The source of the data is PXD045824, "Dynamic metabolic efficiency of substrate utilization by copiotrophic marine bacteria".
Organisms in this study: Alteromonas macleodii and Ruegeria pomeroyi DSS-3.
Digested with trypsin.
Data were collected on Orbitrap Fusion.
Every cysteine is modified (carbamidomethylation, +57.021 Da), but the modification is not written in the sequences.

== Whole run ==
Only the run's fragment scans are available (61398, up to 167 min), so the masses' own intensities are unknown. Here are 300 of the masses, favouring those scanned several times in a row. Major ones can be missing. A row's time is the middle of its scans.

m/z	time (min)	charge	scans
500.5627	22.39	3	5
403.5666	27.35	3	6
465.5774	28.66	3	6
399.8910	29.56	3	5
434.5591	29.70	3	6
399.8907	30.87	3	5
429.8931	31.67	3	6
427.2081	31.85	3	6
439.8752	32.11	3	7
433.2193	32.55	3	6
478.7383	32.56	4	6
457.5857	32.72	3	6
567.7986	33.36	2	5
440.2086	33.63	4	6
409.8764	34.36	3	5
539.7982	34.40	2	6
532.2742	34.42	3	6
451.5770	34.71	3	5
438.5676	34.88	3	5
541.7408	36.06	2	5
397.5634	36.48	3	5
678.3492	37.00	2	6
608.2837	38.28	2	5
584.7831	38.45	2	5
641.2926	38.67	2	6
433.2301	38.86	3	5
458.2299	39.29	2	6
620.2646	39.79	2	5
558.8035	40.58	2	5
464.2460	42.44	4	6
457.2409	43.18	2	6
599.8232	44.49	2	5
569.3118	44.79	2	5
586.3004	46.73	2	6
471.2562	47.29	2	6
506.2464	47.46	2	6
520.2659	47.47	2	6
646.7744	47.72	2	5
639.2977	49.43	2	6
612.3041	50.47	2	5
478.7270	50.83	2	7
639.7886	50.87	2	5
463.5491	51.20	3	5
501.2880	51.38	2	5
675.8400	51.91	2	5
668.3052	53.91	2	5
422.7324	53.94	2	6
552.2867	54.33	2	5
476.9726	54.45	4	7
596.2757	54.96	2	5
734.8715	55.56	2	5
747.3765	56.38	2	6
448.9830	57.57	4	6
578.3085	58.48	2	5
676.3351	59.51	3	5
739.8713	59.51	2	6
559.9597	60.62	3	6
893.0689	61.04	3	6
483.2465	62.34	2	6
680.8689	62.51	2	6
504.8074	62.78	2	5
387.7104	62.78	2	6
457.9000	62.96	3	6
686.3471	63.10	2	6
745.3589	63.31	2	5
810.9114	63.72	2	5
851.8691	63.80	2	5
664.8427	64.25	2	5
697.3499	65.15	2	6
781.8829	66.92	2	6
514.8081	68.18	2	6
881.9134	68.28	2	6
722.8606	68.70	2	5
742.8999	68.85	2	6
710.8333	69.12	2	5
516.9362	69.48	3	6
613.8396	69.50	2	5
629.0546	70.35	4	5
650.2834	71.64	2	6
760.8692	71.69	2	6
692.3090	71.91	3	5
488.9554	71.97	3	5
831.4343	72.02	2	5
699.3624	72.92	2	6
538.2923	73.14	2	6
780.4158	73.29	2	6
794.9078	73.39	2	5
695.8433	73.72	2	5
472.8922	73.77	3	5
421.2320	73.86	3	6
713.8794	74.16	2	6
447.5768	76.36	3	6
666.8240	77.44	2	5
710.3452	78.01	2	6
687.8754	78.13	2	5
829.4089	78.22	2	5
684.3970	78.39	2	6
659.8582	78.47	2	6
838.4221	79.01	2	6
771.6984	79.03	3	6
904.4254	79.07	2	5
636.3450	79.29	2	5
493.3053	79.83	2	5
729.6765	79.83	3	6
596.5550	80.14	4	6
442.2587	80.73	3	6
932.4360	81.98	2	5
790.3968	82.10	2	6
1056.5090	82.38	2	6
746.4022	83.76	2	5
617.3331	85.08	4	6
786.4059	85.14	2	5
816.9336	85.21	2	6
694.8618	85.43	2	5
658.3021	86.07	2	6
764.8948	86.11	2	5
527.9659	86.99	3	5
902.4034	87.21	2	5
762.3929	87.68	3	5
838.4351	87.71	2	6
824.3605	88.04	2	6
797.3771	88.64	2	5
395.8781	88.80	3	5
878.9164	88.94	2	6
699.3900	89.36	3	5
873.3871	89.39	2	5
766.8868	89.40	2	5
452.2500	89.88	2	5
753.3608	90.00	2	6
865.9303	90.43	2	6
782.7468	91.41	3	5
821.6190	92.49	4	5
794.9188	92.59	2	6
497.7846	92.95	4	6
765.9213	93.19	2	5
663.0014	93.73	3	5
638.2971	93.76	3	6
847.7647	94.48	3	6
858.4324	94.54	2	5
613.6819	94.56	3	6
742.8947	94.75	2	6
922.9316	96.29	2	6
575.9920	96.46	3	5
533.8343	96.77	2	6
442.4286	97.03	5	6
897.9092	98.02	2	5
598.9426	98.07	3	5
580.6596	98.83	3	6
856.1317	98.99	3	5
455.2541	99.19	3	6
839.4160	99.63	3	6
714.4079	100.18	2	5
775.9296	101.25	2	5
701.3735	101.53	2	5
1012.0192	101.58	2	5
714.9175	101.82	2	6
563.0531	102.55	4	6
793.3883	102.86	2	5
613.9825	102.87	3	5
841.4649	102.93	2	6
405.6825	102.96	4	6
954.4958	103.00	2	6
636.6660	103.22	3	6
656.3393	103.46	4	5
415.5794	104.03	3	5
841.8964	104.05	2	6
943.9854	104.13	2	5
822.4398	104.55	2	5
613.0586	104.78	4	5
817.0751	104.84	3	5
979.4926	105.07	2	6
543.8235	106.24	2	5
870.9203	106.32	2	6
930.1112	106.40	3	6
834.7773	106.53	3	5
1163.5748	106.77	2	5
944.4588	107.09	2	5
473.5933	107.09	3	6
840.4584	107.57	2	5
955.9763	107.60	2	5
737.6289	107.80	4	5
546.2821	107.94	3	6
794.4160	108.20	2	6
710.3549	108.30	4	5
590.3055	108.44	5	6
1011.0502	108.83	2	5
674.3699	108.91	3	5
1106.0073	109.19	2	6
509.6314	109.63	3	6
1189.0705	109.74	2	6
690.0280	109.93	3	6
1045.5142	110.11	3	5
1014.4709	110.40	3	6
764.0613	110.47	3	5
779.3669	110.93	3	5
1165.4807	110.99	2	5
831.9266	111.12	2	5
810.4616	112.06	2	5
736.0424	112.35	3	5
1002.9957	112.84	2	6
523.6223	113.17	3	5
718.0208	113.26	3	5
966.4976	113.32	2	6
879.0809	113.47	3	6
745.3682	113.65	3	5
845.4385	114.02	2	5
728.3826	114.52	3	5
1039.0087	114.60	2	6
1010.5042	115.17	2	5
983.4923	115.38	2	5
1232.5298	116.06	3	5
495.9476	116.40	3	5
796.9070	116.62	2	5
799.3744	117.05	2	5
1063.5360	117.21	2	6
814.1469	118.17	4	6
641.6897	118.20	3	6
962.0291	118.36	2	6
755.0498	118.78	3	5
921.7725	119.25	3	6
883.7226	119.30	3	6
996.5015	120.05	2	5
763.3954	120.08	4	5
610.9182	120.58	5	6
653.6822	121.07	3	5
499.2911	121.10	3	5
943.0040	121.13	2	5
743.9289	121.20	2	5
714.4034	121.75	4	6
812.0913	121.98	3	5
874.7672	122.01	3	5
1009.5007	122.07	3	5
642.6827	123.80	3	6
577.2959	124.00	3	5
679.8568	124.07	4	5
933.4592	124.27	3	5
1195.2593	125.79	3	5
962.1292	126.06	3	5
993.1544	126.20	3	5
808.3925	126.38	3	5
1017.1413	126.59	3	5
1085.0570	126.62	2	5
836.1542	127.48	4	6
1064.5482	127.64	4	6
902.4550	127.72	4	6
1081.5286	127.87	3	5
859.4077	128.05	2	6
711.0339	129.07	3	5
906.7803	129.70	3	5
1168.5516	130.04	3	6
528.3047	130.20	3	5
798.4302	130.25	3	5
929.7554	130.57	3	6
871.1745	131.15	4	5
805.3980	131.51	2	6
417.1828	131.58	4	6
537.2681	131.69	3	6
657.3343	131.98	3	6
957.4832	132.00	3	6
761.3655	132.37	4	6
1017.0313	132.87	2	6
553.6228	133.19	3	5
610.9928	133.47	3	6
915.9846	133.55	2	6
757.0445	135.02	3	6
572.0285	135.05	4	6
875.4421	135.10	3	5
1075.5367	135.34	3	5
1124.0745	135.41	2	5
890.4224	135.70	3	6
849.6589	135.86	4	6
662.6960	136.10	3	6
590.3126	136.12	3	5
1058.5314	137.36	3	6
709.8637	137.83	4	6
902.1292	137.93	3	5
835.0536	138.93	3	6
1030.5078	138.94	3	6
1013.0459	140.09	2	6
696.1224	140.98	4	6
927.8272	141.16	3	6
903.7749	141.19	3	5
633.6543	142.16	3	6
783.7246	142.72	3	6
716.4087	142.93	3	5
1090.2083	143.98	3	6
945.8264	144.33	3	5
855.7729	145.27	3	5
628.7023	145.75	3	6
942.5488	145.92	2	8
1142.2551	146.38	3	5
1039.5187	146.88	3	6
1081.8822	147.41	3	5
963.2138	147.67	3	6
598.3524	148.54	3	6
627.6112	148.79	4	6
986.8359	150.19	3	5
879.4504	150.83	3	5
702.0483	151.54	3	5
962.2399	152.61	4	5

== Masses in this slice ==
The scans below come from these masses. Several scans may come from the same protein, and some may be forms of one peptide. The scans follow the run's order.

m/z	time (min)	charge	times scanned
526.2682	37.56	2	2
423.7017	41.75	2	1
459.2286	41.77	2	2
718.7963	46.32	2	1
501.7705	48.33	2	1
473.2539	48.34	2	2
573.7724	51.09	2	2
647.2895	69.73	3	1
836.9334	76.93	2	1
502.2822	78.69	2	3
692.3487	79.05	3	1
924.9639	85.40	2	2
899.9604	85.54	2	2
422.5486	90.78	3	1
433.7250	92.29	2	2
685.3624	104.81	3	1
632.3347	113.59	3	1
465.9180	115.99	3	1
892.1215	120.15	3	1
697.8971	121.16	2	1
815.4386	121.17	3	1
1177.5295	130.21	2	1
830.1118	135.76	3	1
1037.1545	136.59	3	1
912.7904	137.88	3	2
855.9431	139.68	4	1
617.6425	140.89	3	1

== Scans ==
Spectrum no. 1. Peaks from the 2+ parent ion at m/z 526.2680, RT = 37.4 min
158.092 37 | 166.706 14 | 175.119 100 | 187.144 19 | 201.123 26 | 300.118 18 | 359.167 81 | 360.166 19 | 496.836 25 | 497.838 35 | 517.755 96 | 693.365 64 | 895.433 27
Interpretation: RSDAFAATGR (low)
Source protein: Aminomethyl transferase family protein (SPO1628, Q5LSY6), if the peptide is right
Fragment ions: y1 (175.119); y7 (693.365); y9 (895.433); b3 (359.167); y1-NH3 (158.092); p-NH3++ (517.755)

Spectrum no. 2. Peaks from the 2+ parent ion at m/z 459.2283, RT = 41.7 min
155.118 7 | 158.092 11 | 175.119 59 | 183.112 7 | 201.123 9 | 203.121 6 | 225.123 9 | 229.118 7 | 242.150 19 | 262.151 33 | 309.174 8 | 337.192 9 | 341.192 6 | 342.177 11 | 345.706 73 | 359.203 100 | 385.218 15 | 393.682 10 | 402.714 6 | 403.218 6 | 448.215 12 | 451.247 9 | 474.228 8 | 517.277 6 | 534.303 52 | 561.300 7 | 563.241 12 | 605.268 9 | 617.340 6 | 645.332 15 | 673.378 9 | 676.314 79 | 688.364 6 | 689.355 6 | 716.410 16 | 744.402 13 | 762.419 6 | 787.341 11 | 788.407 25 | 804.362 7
Interpretation: IQAMDPSR (very high)
Source protein: Branched-chain amino acid ABC transporter, periplasmic branched-chain amino acid-binding protein (SPO3705, Q5LM59)
Fragment ions: y1 (175.119); y2 (262.151); y3 (359.203); y4 (474.228); y5 (605.268); y6 (676.314); y7 (804.362); b2 (242.150); y1-NH3 (158.092); y3-H2O (341.192); y3-NH3 (342.177); y7-NH3 (787.341); y7-H2O++ (393.682); b2-NH3 (225.123)
Probably mixed in: LDRPYVR, charge 2, m/z 459.76; its peaks: b2 (229.118); b3 (385.218); y4 (534.303); b5 (645.332); b6 (744.402)

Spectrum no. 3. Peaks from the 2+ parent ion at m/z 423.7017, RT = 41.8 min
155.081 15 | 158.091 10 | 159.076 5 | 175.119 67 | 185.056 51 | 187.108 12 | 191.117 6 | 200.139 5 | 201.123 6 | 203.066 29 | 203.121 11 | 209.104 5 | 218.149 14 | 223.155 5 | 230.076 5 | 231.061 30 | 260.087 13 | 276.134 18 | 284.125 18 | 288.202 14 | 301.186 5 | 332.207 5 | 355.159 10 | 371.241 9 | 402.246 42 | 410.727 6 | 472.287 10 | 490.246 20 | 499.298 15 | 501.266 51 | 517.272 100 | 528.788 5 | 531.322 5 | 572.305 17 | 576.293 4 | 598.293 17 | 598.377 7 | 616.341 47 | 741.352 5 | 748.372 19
Interpretation: DDVDNLR (very high)
Source protein: Aminomethyl transferase family protein (SPO1628, Q5LSY6)
Fragment ions: y1 (175.119); y2 (288.202); y3 (402.246); y4 (517.272); y5 (616.341); b2 (231.061); y1-NH3 (158.091); a2 (203.066); internal-DN (230.076)

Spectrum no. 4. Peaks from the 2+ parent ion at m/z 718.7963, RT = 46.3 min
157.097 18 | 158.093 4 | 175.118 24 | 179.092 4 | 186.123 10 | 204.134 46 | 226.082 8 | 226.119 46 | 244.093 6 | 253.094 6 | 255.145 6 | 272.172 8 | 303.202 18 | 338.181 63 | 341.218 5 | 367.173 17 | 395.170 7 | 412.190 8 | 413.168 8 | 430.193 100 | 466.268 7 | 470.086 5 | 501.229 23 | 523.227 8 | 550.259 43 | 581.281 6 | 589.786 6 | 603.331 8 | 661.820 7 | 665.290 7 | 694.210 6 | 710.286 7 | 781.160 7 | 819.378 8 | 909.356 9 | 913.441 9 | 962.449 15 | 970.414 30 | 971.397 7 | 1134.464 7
Interpretation: GVENGAEDDPDYR (very high)
Source protein: X-Pro dipeptidyl-peptidase family protein (SPO2994, Q5LP56)
Fragment ions: y1 (175.118); y2 (338.181); y4 (550.259); y5 (665.290); y7 (909.356); b2 (157.097); y1-NH3 (158.093); p-NH3++ (710.286)
Probably mixed in: AADHQSTMGAYVGK, charge 2, m/z 718.33; its peaks: y2 (204.134); y3 (303.202); y4 (466.268); b5 (523.227); y9 (913.441)

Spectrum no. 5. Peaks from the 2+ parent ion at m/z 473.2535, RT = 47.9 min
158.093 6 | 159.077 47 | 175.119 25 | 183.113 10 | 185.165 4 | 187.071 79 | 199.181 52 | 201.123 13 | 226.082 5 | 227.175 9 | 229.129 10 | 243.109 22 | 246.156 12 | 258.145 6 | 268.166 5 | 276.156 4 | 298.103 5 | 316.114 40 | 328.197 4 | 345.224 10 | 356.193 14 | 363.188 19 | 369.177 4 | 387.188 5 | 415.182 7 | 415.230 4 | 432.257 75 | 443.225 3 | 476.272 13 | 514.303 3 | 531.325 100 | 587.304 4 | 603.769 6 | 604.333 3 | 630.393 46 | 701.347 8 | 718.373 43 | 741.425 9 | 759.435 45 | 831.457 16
Interpretation: GEEVVSVAR (very high)
Source protein: DNA gyrase subunit A (gyrA, Q5LRS4)
Fragment ions: y1 (175.119); y2 (246.156); y3 (345.224); y4 (432.257); y5 (531.325); y6 (630.393); y7 (759.435); b2 (187.071); b3 (316.114); b4 (415.182); y1-NH3 (158.093); y2-NH3 (229.129); y3-NH3 (328.197); y4-NH3 (415.230); y5-NH3 (514.303); y7-H2O (741.425); b3-H2O (298.103); a2 (159.077); a4 (387.188); internal-SVA (258.145)
Probably mixed in: IINQLSEK, charge 2, m/z 472.77; its peaks: b2 (227.175); y2 (276.156); y3 (363.188); y4 (476.272); y5 (604.333); y6 (718.373); y7 (831.457)

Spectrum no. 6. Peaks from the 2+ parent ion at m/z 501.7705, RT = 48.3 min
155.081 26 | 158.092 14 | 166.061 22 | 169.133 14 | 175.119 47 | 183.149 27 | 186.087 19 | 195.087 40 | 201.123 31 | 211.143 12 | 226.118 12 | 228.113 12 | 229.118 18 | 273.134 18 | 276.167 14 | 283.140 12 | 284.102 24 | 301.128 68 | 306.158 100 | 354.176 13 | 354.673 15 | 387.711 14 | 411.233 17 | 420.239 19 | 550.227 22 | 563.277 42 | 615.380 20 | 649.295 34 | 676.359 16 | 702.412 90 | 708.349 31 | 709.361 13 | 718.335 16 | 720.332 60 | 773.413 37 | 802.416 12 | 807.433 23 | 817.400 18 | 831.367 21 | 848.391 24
Interpretation: YHSLVVER (very high)
Source protein: Anthranilate synthase component II (trpG, Q5LRH9)
Fragment ions: y1 (175.119); y5 (615.380); y6 (702.412); y7++ (420.239); b2 (301.128); y1-NH3 (158.092); y7-H2O++ (411.233); a2 (273.134)
Probably mixed in: GPQAVEDMR, charge 2, m/z 501.74; its peaks: b2 (155.081); b3 (283.140); y2 (306.158); b4 (354.176); y4 (550.227); y5 (649.295); y6 (720.332); y7 (848.391)

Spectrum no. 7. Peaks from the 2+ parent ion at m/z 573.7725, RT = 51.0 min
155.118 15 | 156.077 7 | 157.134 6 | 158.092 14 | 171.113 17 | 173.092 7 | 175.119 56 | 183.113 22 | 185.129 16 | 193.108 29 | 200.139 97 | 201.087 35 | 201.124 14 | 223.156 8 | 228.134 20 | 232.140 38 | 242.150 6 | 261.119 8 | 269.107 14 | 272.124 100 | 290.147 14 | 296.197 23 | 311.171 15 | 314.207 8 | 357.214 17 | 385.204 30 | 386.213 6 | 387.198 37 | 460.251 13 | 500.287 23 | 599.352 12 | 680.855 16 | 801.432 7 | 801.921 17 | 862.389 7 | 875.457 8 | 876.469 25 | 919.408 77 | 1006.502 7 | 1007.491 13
Interpretation: NIGGTEDIDGR (very high)
Source protein: Outer membrane protein, OMP85 family (SPO0868, Q5LV34)
Fragment ions: y1 (175.119); y2 (232.140); y4 (460.251); y8 (862.389); y9 (919.408); b2 (228.134); y1-NH3 (158.092); a2 (200.139)

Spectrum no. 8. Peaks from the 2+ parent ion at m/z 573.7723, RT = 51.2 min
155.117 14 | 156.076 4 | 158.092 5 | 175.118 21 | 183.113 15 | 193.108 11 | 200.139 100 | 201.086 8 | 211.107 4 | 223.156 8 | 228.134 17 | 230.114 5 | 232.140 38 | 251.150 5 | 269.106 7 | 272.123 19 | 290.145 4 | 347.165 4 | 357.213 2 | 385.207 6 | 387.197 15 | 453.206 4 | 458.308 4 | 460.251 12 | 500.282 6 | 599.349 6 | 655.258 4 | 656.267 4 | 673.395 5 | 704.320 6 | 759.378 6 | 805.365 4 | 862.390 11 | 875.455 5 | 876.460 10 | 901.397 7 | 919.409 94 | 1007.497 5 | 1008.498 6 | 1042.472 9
The same precursor as scan 7 and at about the same time. Shared peaks include that scan's b2, y1, y2, y4, y8 and y9.
Interpretation: NIGGTEDIDGR (very high)
Source protein: Outer membrane protein, OMP85 family (SPO0868, Q5LV34)
Fragment ions: y1 (175.118); y2 (232.140); y3 (347.165); y4 (460.251); y6 (704.320); y7 (805.365); y8 (862.390); y9 (919.409); b2 (228.134); y1-NH3 (158.092); y9-H2O (901.397); b2-NH3 (211.107); a2 (200.139)
Probably mixed in: GDTNCVIPDR, charge 2, m/z 573.76; its peaks: y2 (290.145); y3 (387.197); y4 (500.282); y5 (599.349); y6 (759.378)

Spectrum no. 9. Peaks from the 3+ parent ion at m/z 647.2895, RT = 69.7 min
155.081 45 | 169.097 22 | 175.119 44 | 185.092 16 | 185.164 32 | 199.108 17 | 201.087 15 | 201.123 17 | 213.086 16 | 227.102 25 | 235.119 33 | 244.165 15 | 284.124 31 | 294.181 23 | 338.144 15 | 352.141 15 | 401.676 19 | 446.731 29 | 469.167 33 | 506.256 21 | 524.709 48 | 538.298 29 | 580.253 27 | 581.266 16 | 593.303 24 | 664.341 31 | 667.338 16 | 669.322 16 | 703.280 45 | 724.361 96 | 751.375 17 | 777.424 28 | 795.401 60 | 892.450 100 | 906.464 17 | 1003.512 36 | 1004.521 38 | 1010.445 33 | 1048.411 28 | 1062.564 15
Interpretation: DSEHPHVMDPAGESYLR (very high)
Source protein: Aminomethyl transferase family protein (SPO1628, Q5LSY6)
Fragment ions: y1 (175.119); y4 (538.298); y5 (667.338); y6 (724.361); y7 (795.401); y8 (892.450); y8++ (446.731); b4 (469.167); b6 (703.280); b6++ (352.141); b7++ (401.676); b9 (1048.411); b9++ (524.709); internal-PA (169.097); internal-DP-CO (185.092); internal-DP (213.086); internal-HP (235.119); internal-DPA (284.124); internal-PHVMD (580.253)
Probably mixed in: HKGPEGQNSPELAEAFAR, charge 3, m/z 646.65; its peaks: y5 (593.303); y6 (664.341); y7 (777.424); y8 (906.464); y9 (1003.512)

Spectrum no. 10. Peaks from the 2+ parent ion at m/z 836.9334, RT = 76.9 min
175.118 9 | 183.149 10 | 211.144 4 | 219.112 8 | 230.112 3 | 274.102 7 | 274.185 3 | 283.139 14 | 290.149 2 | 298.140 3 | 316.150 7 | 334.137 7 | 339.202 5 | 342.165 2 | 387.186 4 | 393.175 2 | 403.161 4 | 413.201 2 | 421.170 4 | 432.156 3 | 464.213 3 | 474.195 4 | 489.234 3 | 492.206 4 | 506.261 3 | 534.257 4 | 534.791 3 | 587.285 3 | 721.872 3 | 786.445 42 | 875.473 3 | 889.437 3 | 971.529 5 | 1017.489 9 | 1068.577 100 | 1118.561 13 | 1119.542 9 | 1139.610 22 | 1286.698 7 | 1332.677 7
Interpretation: LSDAFAPGQPATTGAIR (high)
Source protein: Outer membrane protein, OMP85 family (SPO0868, Q5LV34)
Fragment ions: y1 (175.118); y8 (786.445); y10 (971.529); y11 (1068.577); y11++ (534.791); y12 (1139.610); y13 (1286.698); b3 (316.150); b4 (387.186); b5 (534.257); b3-H2O (298.140); b6-H2O (587.285); a5 (506.261); internal-AF (219.112); internal-TGA (230.112); internal-SDA (274.102); internal-PGQ (283.139); internal-AFA (290.149); internal-DAF (334.137); internal-SDAF (421.170)

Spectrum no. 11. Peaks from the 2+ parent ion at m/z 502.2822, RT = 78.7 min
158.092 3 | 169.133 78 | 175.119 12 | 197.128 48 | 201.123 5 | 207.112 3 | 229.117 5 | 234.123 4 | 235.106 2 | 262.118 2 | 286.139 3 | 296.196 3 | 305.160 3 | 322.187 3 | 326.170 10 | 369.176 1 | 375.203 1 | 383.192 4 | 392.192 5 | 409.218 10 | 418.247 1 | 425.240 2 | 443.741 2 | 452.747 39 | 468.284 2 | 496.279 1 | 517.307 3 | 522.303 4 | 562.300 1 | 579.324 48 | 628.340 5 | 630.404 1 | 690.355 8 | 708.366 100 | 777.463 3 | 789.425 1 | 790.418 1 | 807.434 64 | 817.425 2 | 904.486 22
Interpretation: VPVEGISFR (very high)
Source protein: DNA gyrase subunit A (gyrA, Q5LRS4)
Fragment ions: y1 (175.119); y2 (322.187); y3 (409.218); y4 (522.303); y5 (579.324); y6 (708.366); y7 (807.434); y8 (904.486); y8++ (452.747); b2 (197.128); b3 (296.196); b4 (425.240); y1-NH3 (158.092); y2-NH3 (305.160); y3-NH3 (392.192); y5-NH3 (562.300); y6-H2O (690.355); y7-H2O (789.425); y8-H2O++ (443.741); a2 (169.133); internal-IS (201.123); internal-SF-CO (207.112); internal-VE (229.117); internal-SF (235.106); internal-VEG (286.139); internal-PVE (326.170); internal-PVEG (383.192); internal-PVEGI (496.279)

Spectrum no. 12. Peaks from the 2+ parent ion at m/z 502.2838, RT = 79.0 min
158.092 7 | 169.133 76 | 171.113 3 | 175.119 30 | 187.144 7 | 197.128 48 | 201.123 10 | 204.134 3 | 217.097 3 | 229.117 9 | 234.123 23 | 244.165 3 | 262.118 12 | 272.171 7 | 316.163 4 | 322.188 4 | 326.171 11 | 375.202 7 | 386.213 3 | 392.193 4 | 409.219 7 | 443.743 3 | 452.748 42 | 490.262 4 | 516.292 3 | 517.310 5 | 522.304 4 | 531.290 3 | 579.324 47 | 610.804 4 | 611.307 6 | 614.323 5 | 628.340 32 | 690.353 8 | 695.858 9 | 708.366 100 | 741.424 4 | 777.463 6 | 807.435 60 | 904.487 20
The same precursor as scan 11 and at about the same time. Recurring here: that scan's y2, y3, y4, y5, y6, y7, y8 and y8++.
Interpretation: VPVEGISFR (very high)
Source protein: DNA gyrase subunit A (gyrA, Q5LRS4)
Fragment ions: y1 (175.119); y2 (322.188); y3 (409.219); y4 (522.304); y5 (579.324); y6 (708.366); y7 (807.435); y8 (904.487); y8++ (452.748); b2 (197.128); y1-NH3 (158.092); y3-NH3 (392.193); y6-H2O (690.353); y8-H2O++ (443.743); a2 (169.133); internal-GI (171.113); internal-IS (201.123); internal-VE (229.117); internal-PVE (326.171)
Probably mixed in: NFIPLGADR, charge 2, m/z 501.77; its peaks: b2 (262.118); b3 (375.202); y5 (531.290); y6 (628.340); y7 (741.424)

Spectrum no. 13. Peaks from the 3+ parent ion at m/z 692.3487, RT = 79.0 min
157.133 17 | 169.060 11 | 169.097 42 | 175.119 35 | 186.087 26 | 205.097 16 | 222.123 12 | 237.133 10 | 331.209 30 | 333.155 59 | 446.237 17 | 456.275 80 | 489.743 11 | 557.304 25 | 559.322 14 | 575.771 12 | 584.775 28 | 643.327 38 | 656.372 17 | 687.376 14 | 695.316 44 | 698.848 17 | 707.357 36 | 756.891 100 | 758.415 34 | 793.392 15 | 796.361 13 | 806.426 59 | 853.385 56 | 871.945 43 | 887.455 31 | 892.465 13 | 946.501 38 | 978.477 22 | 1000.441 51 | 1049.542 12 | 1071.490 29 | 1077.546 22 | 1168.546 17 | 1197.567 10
Interpretation: FGQMVVQGDSDVRPEAIAR (very high)
Source protein: Outer membrane protein, OMP85 family (SPO0868, Q5LV34)
Fragment ions: y1 (175.119); y5 (559.322); y6 (656.372); y8++ (456.275); y10++ (557.304); y12++ (643.327); y13++ (707.357); y14++ (756.891); y15++ (806.426); y16++ (871.945); b2 (205.097); b3 (333.155); y13-NH3++ (698.848); internal-GQ (186.087)

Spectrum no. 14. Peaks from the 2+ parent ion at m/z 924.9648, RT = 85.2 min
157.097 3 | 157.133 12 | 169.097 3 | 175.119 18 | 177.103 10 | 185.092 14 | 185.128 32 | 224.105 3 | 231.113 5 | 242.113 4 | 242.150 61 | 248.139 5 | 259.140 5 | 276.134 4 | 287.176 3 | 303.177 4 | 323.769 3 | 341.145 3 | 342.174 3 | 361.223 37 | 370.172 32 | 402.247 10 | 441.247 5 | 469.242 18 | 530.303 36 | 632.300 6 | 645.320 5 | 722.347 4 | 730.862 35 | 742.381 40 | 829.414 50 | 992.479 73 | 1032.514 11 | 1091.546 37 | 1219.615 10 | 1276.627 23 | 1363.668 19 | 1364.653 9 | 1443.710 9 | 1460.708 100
Interpretation: IAGFPSGQVYSPDQVQR (very high)
Source protein: Outer membrane protein, OMP85 family (SPO0868, Q5LV34)
Fragment ions: y1 (175.119); y2 (303.177); y3 (402.247); y4 (530.303); y6 (742.381); y7 (829.414); y8 (992.479); y9 (1091.546); y10 (1219.615); y11 (1276.627); y12 (1363.668); y13 (1460.708); y13++ (730.862); b2 (185.128); b3 (242.150); y13-NH3++ (722.347); a2 (157.133); internal-PS-CO (157.097); internal-PS (185.092); internal-PSG-H2O (224.105); internal-PSG (242.113); internal-AGF (276.134); internal-PDQ (341.145); internal-PSGQ (370.172); internal-PSGQV (469.242); internal-PSGQVY (632.300)

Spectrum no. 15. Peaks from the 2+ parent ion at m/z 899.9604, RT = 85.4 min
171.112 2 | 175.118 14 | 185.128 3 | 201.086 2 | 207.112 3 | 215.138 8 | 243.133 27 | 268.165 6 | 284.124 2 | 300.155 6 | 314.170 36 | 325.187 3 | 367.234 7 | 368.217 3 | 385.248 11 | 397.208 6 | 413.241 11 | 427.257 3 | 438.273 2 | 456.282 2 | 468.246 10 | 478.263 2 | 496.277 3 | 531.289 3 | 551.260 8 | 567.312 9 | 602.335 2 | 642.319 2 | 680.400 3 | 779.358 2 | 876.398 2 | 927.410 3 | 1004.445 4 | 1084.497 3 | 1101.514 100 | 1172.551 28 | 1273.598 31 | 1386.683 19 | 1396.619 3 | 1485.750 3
Interpretation: LEAVLTAPGASEELQDR (very high)
Source protein: Outer membrane protein, OMP85 family (SPO0868, Q5LV34)
Fragment ions: y1 (175.118); y4 (531.289); y7 (876.398); y10 (1101.514); y10++ (551.260); y11 (1172.551); y12 (1273.598); y13 (1386.683); y14 (1485.750); b2 (243.133); b3 (314.170); b4 (413.241); y5-H2O (642.319); y10-NH3 (1084.497); b7-H2O (680.400); a2 (215.138); internal-AV (171.112); internal-EA (201.086); internal-EAV (300.155)

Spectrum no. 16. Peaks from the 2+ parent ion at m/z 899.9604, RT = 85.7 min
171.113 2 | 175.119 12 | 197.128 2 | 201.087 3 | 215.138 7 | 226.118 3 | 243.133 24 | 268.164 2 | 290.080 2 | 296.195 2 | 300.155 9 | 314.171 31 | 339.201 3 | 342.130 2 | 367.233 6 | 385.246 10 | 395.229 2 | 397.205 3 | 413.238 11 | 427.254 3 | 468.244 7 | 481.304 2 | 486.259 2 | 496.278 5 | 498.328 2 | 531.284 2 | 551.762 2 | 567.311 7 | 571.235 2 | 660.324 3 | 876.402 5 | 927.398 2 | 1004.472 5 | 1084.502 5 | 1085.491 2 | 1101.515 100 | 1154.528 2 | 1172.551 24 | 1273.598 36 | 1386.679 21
The same precursor as scan 15 and at about the same time. The peaks in common include that scan's b4, y1, y4, y7, y10, y11, y12 and y13.
Interpretation: LEAVLTAPGASEELQDR (very high)
Source protein: Outer membrane protein, OMP85 family (SPO0868, Q5LV34)
Fragment ions: y1 (175.119); y4 (531.284); y5 (660.324); y7 (876.402); y9 (1004.472); y10 (1101.515); y11 (1172.551); y12 (1273.598); y13 (1386.679); b2 (243.133); b3 (314.171); b4 (413.238); y11-H2O (1154.528); b4-H2O (395.229); a2 (215.138); a4 (385.246); internal-AV (171.113); internal-EA (201.087); internal-APG (226.118); internal-EAV (300.155); internal-PGASEE (571.235)

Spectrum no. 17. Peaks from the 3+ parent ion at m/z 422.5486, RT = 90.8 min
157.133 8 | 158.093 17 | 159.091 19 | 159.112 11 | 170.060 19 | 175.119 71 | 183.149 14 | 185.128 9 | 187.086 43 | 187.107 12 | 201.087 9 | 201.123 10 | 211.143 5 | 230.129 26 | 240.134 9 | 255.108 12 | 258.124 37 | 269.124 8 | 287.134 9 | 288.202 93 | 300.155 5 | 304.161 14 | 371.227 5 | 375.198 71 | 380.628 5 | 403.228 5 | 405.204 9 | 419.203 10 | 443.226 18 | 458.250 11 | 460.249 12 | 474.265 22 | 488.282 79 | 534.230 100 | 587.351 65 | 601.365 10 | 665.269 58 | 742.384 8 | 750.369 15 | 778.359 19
Interpretation: DRFDMLLAER (very high)
Source protein: Aminomethyl transferase family protein (SPO1628, Q5LSY6)
Fragment ions: y1 (175.119); y2 (304.161); y3 (375.198); y4 (488.282); y5 (601.365); b3 (419.203); b4 (534.230); b5 (665.269); b6 (778.359); y1-NH3 (158.093); y2-NH3 (287.134); b2-NH3 (255.108); internal-LA-CO (157.133); internal-LA (185.128); internal-AE (201.087)

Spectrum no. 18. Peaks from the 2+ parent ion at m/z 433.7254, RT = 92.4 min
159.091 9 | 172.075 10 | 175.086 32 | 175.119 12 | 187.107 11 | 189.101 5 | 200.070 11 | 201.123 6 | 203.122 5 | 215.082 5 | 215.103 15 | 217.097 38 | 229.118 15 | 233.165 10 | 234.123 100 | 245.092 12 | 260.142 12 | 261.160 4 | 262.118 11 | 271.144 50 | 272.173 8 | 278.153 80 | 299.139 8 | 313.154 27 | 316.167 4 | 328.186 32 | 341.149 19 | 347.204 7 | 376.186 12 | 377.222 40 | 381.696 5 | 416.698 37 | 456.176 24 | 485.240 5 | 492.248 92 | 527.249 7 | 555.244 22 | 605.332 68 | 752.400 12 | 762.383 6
Interpretation: NFLDVMK (very high)
Source protein: Anthranilate synthase component II (trpG, Q5LRH9)
Fragment ions: y2 (278.153); y3 (377.222); y4 (492.248); y5 (605.332); y6 (752.400); b2 (262.118); y2-H2O (260.142); b2-NH3 (245.092); a2 (234.123); a3 (347.204); internal-DV-CO (187.107); internal-LD-CO (201.123); internal-DV (215.103); internal-LD (229.118); internal-FL-CO (233.165); internal-FL (261.160); internal-LDV (328.186); internal-FLD (376.186)

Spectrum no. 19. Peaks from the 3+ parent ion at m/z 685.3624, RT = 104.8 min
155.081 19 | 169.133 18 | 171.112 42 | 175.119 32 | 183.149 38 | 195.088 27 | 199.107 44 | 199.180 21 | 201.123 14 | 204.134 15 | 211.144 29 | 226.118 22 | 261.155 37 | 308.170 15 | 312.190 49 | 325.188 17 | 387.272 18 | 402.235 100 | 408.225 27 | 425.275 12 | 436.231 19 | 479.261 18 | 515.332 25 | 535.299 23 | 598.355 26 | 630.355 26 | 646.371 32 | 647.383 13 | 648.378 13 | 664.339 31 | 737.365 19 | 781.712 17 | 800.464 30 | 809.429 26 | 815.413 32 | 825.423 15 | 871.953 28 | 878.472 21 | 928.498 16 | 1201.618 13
Interpretation: TPLLGVCLGHQTIGQAFGGK (high)
Source protein: Anthranilate synthase component II (trpG, Q5LRH9)
Fragment ions: y2 (204.134); y3 (261.155); y4 (408.225); y5 (479.261); y7 (664.339); y9 (878.472); y14++ (737.365); y16++ (815.413); y17++ (871.953); y18++ (928.498); b2 (199.107); b3 (312.190); b4 (425.275); a2 (171.112)
Probably mixed in: HGIQVLSPQVGDRFDPQMHEAMFEAPVPGTK, charge 5, m/z 684.54; its peaks: b2 (195.088); b3 (308.170); y4 (402.235); b4 (436.231); b5 (535.299); y6 (598.355); b6 (648.378)

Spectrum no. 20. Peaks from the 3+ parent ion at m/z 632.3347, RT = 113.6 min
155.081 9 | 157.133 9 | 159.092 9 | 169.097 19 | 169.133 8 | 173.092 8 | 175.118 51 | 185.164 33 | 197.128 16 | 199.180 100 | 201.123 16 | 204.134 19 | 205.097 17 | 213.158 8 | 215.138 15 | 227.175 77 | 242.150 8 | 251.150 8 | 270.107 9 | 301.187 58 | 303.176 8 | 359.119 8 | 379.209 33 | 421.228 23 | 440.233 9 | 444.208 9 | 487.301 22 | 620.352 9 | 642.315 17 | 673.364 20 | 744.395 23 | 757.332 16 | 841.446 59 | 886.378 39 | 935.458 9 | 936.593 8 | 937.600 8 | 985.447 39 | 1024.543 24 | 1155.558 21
Interpretation: LIIVDDAGLVEDMAHGAR (high)
Source protein: X-Pro dipeptidyl-peptidase family protein (SPO2994, Q5LP56)
Fragment ions: y1 (175.118); y3 (303.176); y4 (440.233); y6 (642.315); y7 (757.332); y8 (886.378); y9 (985.447); y11 (1155.558); b2 (227.175); a2 (199.180); internal-IV-CO (185.164); internal-IV (213.158); internal-AGL (242.150); internal-DDAG (359.119)

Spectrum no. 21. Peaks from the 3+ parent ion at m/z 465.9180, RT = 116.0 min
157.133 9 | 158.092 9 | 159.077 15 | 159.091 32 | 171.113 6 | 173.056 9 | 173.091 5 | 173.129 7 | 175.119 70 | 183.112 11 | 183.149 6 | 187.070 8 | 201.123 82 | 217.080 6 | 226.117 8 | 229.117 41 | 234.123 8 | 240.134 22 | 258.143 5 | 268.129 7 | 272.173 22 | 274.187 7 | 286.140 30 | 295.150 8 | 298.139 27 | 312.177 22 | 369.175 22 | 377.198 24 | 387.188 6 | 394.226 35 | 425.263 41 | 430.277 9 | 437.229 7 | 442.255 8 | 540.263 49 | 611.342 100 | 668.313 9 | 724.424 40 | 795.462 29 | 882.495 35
Interpretation: DGLDLSAIWIHR (very high)
Source protein: Outer membrane protein, OMP85 family (SPO0868, Q5LV34)
Fragment ions: y1 (175.119); y2 (312.177); y3 (425.263); y4 (611.342); y5 (724.424); y6 (795.462); y7 (882.495); b2 (173.056); b3 (286.140); y1-NH3 (158.092); y2-NH3 (295.150); b3-H2O (268.129); a3 (258.143); internal-SA (159.077); internal-GL (171.113); internal-LS-CO (173.129); internal-LS-H2O (183.112); internal-LS (201.123); internal-LD (229.117); internal-DLSA (387.188); internal-WIH (437.229); imm(W) (159.091)

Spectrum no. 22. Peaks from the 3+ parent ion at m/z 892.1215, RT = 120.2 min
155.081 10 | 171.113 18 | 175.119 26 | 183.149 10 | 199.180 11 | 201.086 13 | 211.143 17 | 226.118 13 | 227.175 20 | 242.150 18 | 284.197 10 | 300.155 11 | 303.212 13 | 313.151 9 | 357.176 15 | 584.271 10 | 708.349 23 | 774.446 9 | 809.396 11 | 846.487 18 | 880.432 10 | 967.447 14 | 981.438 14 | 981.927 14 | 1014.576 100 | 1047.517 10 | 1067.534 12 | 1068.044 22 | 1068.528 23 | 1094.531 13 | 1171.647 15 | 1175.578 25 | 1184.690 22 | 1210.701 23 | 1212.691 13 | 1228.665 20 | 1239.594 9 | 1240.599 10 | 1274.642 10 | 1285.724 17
Interpretation: IGLADAPQSGVDYLVGAGCILGEDKR (high)
Source protein: Methyltransferase (SPO2134, Q5LRJ3)
Fragment ions: y1 (175.119); y2 (303.212); y9 (1047.517); y11 (1175.578); y12 (1274.642); y20++ (1067.534); b2 (171.113); b3 (284.197); y21-NH3++ (1094.531); y20++ isotope (1068.044)

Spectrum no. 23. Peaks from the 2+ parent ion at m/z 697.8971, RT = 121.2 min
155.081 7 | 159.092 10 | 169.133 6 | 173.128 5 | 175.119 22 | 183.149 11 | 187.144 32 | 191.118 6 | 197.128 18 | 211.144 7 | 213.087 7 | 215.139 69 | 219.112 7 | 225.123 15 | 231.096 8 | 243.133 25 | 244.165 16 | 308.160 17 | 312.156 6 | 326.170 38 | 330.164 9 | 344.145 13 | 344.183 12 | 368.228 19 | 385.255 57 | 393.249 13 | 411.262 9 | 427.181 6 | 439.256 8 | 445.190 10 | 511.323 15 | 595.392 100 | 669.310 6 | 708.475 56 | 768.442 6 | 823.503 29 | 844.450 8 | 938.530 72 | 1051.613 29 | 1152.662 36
Interpretation: ELTIDDLPIPIR (very high)
Source protein: Branched-chain amino acid ABC transporter, periplasmic branched-chain amino acid-binding protein (SPO3705, Q5LM59)
Fragment ions: y1 (175.119); y3 (385.255); y5 (595.392); y6 (708.475); y7 (823.503); y8 (938.530); y9 (1051.613); y10 (1152.662); b2 (243.133); b3 (344.183); y3-NH3 (368.228); b2-H2O (225.123); b3-H2O (326.170); b4-H2O (439.256); b6-H2O (669.310); a2 (215.139); internal-LP-CO (183.149); internal-LP (211.144); internal-TID-H2O (312.156); internal-TID (330.164); internal-IDD (344.145); internal-TIDD (445.190)

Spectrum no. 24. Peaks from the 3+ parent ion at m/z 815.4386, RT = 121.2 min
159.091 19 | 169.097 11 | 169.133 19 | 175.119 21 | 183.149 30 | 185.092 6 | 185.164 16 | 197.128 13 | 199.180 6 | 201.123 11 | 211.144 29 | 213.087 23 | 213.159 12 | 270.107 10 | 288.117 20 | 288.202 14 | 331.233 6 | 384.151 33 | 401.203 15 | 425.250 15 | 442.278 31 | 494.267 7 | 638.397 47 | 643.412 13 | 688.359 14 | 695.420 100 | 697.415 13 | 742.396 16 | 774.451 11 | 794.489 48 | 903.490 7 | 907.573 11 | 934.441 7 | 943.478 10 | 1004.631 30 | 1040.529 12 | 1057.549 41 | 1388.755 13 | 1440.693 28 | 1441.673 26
Interpretation: SVIHGPFTFAPDGNPLVGPVPGLR (high)
Source protein: Aminomethyl transferase family protein (SPO1628, Q5LSY6)
Fragment ions: y1 (175.119); y2 (288.202); y4 (442.278); y6 (638.397); y7 (695.420); y8 (794.489); y9 (907.573); y10 (1004.631); b10 (1057.549); b14 (1440.693); y4-NH3 (425.250); b2-H2O (169.097); b19-H2O++ (943.478); internal-PV-CO (169.133); internal-PL-CO (183.149); internal-PD-CO (185.092); internal-VI-CO (185.164); internal-PV (197.128); internal-PL (211.144); internal-PD (213.087); internal-VI (213.159); internal-PDG (270.107); internal-PDGN (384.151)
Probably mixed in: TADLLGTEGVTPVSTTEMGAAILAK, charge 3, m/z 816.10; its peaks: b3 (288.117); y3 (331.233); b4 (401.203); y7 (643.412); y8 (774.451); y14 (1388.755)

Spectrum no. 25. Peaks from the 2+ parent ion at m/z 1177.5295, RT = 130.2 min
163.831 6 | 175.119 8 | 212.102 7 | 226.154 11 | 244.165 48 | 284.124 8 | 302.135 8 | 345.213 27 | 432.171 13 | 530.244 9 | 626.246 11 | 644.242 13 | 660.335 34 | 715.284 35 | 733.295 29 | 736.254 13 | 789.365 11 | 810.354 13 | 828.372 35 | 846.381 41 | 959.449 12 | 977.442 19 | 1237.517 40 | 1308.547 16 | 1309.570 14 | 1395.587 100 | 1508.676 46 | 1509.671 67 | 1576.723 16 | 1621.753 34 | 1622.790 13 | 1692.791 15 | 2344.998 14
Interpretation: AGSTDTEALISAMEGMEWETPK (very high)
Source protein: Branched-chain amino acid ABC transporter, periplasmic branched-chain amino acid-binding protein (SPO3705, Q5LM59)
Fragment ions: y2 (244.165); y3 (345.213); y5 (660.335); y8 (977.442); y10 (1237.517); y11 (1308.547); y12 (1395.587); y13 (1508.676); y14 (1621.753); y15 (1692.791); b5 (432.171); b8 (733.295); b9 (846.381); y2-H2O (226.154); b8-H2O (715.284); b9-H2O (828.372); internal-TEA-H2O (284.124); internal-TEA (302.135); y13 isotope (1509.671)

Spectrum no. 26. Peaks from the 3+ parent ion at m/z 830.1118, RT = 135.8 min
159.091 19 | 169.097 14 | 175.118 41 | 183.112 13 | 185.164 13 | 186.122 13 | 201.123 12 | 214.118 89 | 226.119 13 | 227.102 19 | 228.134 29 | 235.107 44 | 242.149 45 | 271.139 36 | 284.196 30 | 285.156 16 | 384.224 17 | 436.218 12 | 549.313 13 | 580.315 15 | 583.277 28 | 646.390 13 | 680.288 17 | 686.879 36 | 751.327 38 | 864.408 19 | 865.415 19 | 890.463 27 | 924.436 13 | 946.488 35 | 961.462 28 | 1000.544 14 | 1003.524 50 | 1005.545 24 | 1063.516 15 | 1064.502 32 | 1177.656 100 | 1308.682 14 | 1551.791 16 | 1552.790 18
Interpretation: no confident match

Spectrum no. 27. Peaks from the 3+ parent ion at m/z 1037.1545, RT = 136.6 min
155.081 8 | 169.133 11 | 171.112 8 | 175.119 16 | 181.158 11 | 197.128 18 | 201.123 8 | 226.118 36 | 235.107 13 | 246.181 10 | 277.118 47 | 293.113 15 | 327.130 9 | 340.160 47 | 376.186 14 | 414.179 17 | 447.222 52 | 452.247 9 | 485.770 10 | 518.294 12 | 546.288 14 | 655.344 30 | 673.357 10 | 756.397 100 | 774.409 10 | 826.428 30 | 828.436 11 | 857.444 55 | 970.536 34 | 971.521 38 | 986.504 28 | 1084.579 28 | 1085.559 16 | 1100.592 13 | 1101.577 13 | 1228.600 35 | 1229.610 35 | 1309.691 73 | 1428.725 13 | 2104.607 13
Interpretation: DFPGMQGATYYYYEIPQNPVNDWLVK via the M+1 peak (low)
Source protein: Branched-chain amino acid ABC transporter, periplasmic branched-chain amino acid-binding protein (SPO3705, Q5LM59), if the peptide is right
Fragment ions: y2 (246.181); y6 (774.409); y8 (970.536); y8++ (485.770); y9 (1084.579); y11 (1309.691); y11++ (655.344); y6-H2O (756.397); a2 (235.107); internal-PQN (340.160); internal-PGMQ (414.179)

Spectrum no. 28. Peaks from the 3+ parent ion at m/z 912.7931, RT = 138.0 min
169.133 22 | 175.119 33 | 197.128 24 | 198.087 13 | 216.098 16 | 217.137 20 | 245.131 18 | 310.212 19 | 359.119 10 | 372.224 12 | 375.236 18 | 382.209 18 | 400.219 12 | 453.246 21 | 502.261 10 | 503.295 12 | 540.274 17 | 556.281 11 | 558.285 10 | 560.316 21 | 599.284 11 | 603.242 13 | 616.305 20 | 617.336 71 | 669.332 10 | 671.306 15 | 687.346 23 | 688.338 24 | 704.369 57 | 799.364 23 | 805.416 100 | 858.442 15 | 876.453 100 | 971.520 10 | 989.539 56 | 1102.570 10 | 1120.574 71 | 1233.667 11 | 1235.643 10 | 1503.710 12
Interpretation: GGTLAASFPVLMDDQIMLATSGGQSIR (very high)
Source protein: DNA gyrase subunit A (gyrA, Q5LRS4)
Fragment ions: y1 (175.119); y3 (375.236); y4 (503.295); y5 (560.316); y6 (617.336); y7 (704.369); y8 (805.416); y9 (876.453); y10 (989.539); y11 (1120.574); y12 (1233.667); b3 (216.098); b5 (400.219); b7 (558.285); b15 (1503.710); y9-H2O (858.442); y10-H2O (971.520); y11-H2O (1102.570); b3-H2O (198.087); b5-H2O (382.209); b6-H2O (453.246); b7-H2O (540.274); b8-H2O (687.346); a5 (372.224); internal-PV-CO (169.133); internal-PV (197.128); internal-LM-CO (217.137); internal-LM (245.131); internal-PVL (310.212); internal-DDQ (359.119); internal-PVLMD (556.281); internal-PVLMDD (671.306)

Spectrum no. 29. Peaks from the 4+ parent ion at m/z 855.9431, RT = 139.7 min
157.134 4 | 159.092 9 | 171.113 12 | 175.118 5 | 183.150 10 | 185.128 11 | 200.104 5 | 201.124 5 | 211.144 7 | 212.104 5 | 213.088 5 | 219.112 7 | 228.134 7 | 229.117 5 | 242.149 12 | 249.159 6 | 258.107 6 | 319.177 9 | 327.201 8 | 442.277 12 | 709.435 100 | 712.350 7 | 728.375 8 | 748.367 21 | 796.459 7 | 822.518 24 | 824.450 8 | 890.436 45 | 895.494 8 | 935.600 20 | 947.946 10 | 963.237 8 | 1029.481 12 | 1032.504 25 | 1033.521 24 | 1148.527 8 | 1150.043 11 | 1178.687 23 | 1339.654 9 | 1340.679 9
Interpretation: IAPITNLDGIIGALYDPLDGHLDPSGTTHAYAK via the M+1 peak (high)
Source protein: Aminomethyl transferase family protein (SPO1628, Q5LSY6)
Fragment ions: y10 (1032.504); y17++ (890.436); y18++ (947.946); y19++ (1029.481); y22++ (1150.043); b2 (185.128); b9 (895.494); b12 (1178.687); y2-NH3 (201.124); a2 (157.134); internal-IGA (242.149)

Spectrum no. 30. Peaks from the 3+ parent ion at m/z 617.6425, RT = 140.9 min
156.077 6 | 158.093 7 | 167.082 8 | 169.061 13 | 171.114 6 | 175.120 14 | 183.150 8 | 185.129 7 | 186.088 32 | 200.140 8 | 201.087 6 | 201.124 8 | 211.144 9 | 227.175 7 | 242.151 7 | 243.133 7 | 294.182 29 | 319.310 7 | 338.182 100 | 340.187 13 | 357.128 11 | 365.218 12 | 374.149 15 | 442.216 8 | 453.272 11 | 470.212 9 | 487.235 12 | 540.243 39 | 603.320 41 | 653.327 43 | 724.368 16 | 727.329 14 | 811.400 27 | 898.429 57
Interpretation: GQDSPLELLSSALSDYR (very high)
Source protein: Outer membrane protein, OMP85 family (SPO0868, Q5LV34)
Fragment ions: y1 (175.120); y2 (338.182); y4 (540.243); y5 (653.327); y6 (724.368); y7 (811.400); y8 (898.429); b2 (186.088); b7 (727.329); b2-NH3 (169.061); a2 (158.093); internal-PL-CO (183.150); internal-AL (185.129); internal-LS (201.124); internal-PL (211.144); internal-LL (227.175); internal-LE (243.133); internal-PLE (340.187); internal-PLEL (453.272)

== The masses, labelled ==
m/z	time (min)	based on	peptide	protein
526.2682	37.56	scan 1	RSDAFAATGR (uncertain)	Aminomethyl transferase family protein (Q5LSY6), if the peptide is right
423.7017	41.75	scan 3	DDVDNLR	Aminomethyl transferase family protein (Q5LSY6)
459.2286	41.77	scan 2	IQAMDPSR	Branched-chain amino acid ABC transporter, periplasmic branched-chain amino acid-binding protein (Q5LM59)
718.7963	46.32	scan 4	GVENGAEDDPDYR	X-Pro dipeptidyl-peptidase family protein (Q5LP56)
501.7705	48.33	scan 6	YHSLVVER	trpG
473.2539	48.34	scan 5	GEEVVSVAR	gyrA
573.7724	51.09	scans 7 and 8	NIGGTEDIDGR	Outer membrane protein, OMP85 family (Q5LV34)
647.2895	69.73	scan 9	DSEHPHVMDPAGESYLR	Aminomethyl transferase family protein (Q5LSY6)
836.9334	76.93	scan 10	LSDAFAPGQPATTGAIR	Outer membrane protein, OMP85 family (Q5LV34)
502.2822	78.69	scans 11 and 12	VPVEGISFR	gyrA
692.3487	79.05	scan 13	FGQMVVQGDSDVRPEAIAR	Outer membrane protein, OMP85 family (Q5LV34)
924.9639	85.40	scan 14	IAGFPSGQVYSPDQVQR	Outer membrane protein, OMP85 family (Q5LV34)
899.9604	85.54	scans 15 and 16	LEAVLTAPGASEELQDR	Outer membrane protein, OMP85 family (Q5LV34)
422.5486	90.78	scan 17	DRFDMLLAER	Aminomethyl transferase family protein (Q5LSY6)
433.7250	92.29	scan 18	NFLDVMK	trpG
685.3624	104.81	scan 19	TPLLGVCLGHQTIGQAFGGK	trpG
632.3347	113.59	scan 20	LIIVDDAGLVEDMAHGAR	X-Pro dipeptidyl-peptidase family protein (Q5LP56)
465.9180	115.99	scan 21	DGLDLSAIWIHR	Outer membrane protein, OMP85 family (Q5LV34)
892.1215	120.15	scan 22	IGLADAPQSGVDYLVGAGCILGEDKR	Methyltransferase (Q5LRJ3)
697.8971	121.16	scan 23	ELTIDDLPIPIR	Branched-chain amino acid ABC transporter, periplasmic branched-chain amino acid-binding protein (Q5LM59)
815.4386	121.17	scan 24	SVIHGPFTFAPDGNPLVGPVPGLR	Aminomethyl transferase family protein (Q5LSY6)
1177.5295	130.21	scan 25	AGSTDTEALISAMEGMEWETPK	Branched-chain amino acid ABC transporter, periplasmic branched-chain amino acid-binding protein (Q5LM59)
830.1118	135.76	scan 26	unlabelled	-
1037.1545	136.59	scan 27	DFPGMQGATYYYYEIPQNPVNDWLVK via the M+1 peak (uncertain)	Branched-chain amino acid ABC transporter, periplasmic branched-chain amino acid-binding protein (Q5LM59), if the peptide is right
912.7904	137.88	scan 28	GGTLAASFPVLMDDQIMLATSGGQSIR	gyrA
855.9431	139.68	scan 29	IAPITNLDGIIGALYDPLDGHLDPSGTTHAYAK via the M+1 peak	Aminomethyl transferase family protein (Q5LSY6)
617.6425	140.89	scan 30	GQDSPLELLSSALSDYR	Outer membrane protein, OMP85 family (Q5LV34)

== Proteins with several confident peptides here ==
- Scans 2, 23 and 25: 3 peptides of Branched-chain amino acid ABC transporter, periplasmic branched-chain amino acid-binding protein (SPO3705, Q5LM59). These scans cover residues 237-244, 320-341 and 378-389 of its 391 residues. Scan 27 may belong here too.
- Scans 3, 9, 17, 24 and 29: 5 peptides of Aminomethyl transferase family protein (SPO1628, Q5LSY6). These scans cover residues 97-106, 127-159, 240-256, 316-339 and 594-600 of its 802 residues. Scan 1 may belong here too.
- Scans 4 and 20: 2 peptides of X-Pro dipeptidyl-peptidase family protein (SPO2994, Q5LP56). These scans cover residues 301-313 and 569-586 of its 666 residues.
- Scans 5, 11, 12 and 28: 3 peptides of DNA gyrase subunit A (gyrA, Q5LRS4). These scans cover residues 842-877 and 892-900 of its 912 residues.
- Scans 6, 18 and 19: 3 peptides of Anthranilate synthase component II (trpG, Q5LRH9). These scans cover residues 74-93, 128-135 and 184-190 of its 193 residues.
- Scans 7, 8, 10, 13, 14, 15, 16, 21 and 30: 7 peptides of Outer membrane protein, OMP85 family (SPO0868, Q5LV34). These scans cover residues 29-45, 59-75, 141-157, 205-240, 292-303 and 320-330 of its 601 residues.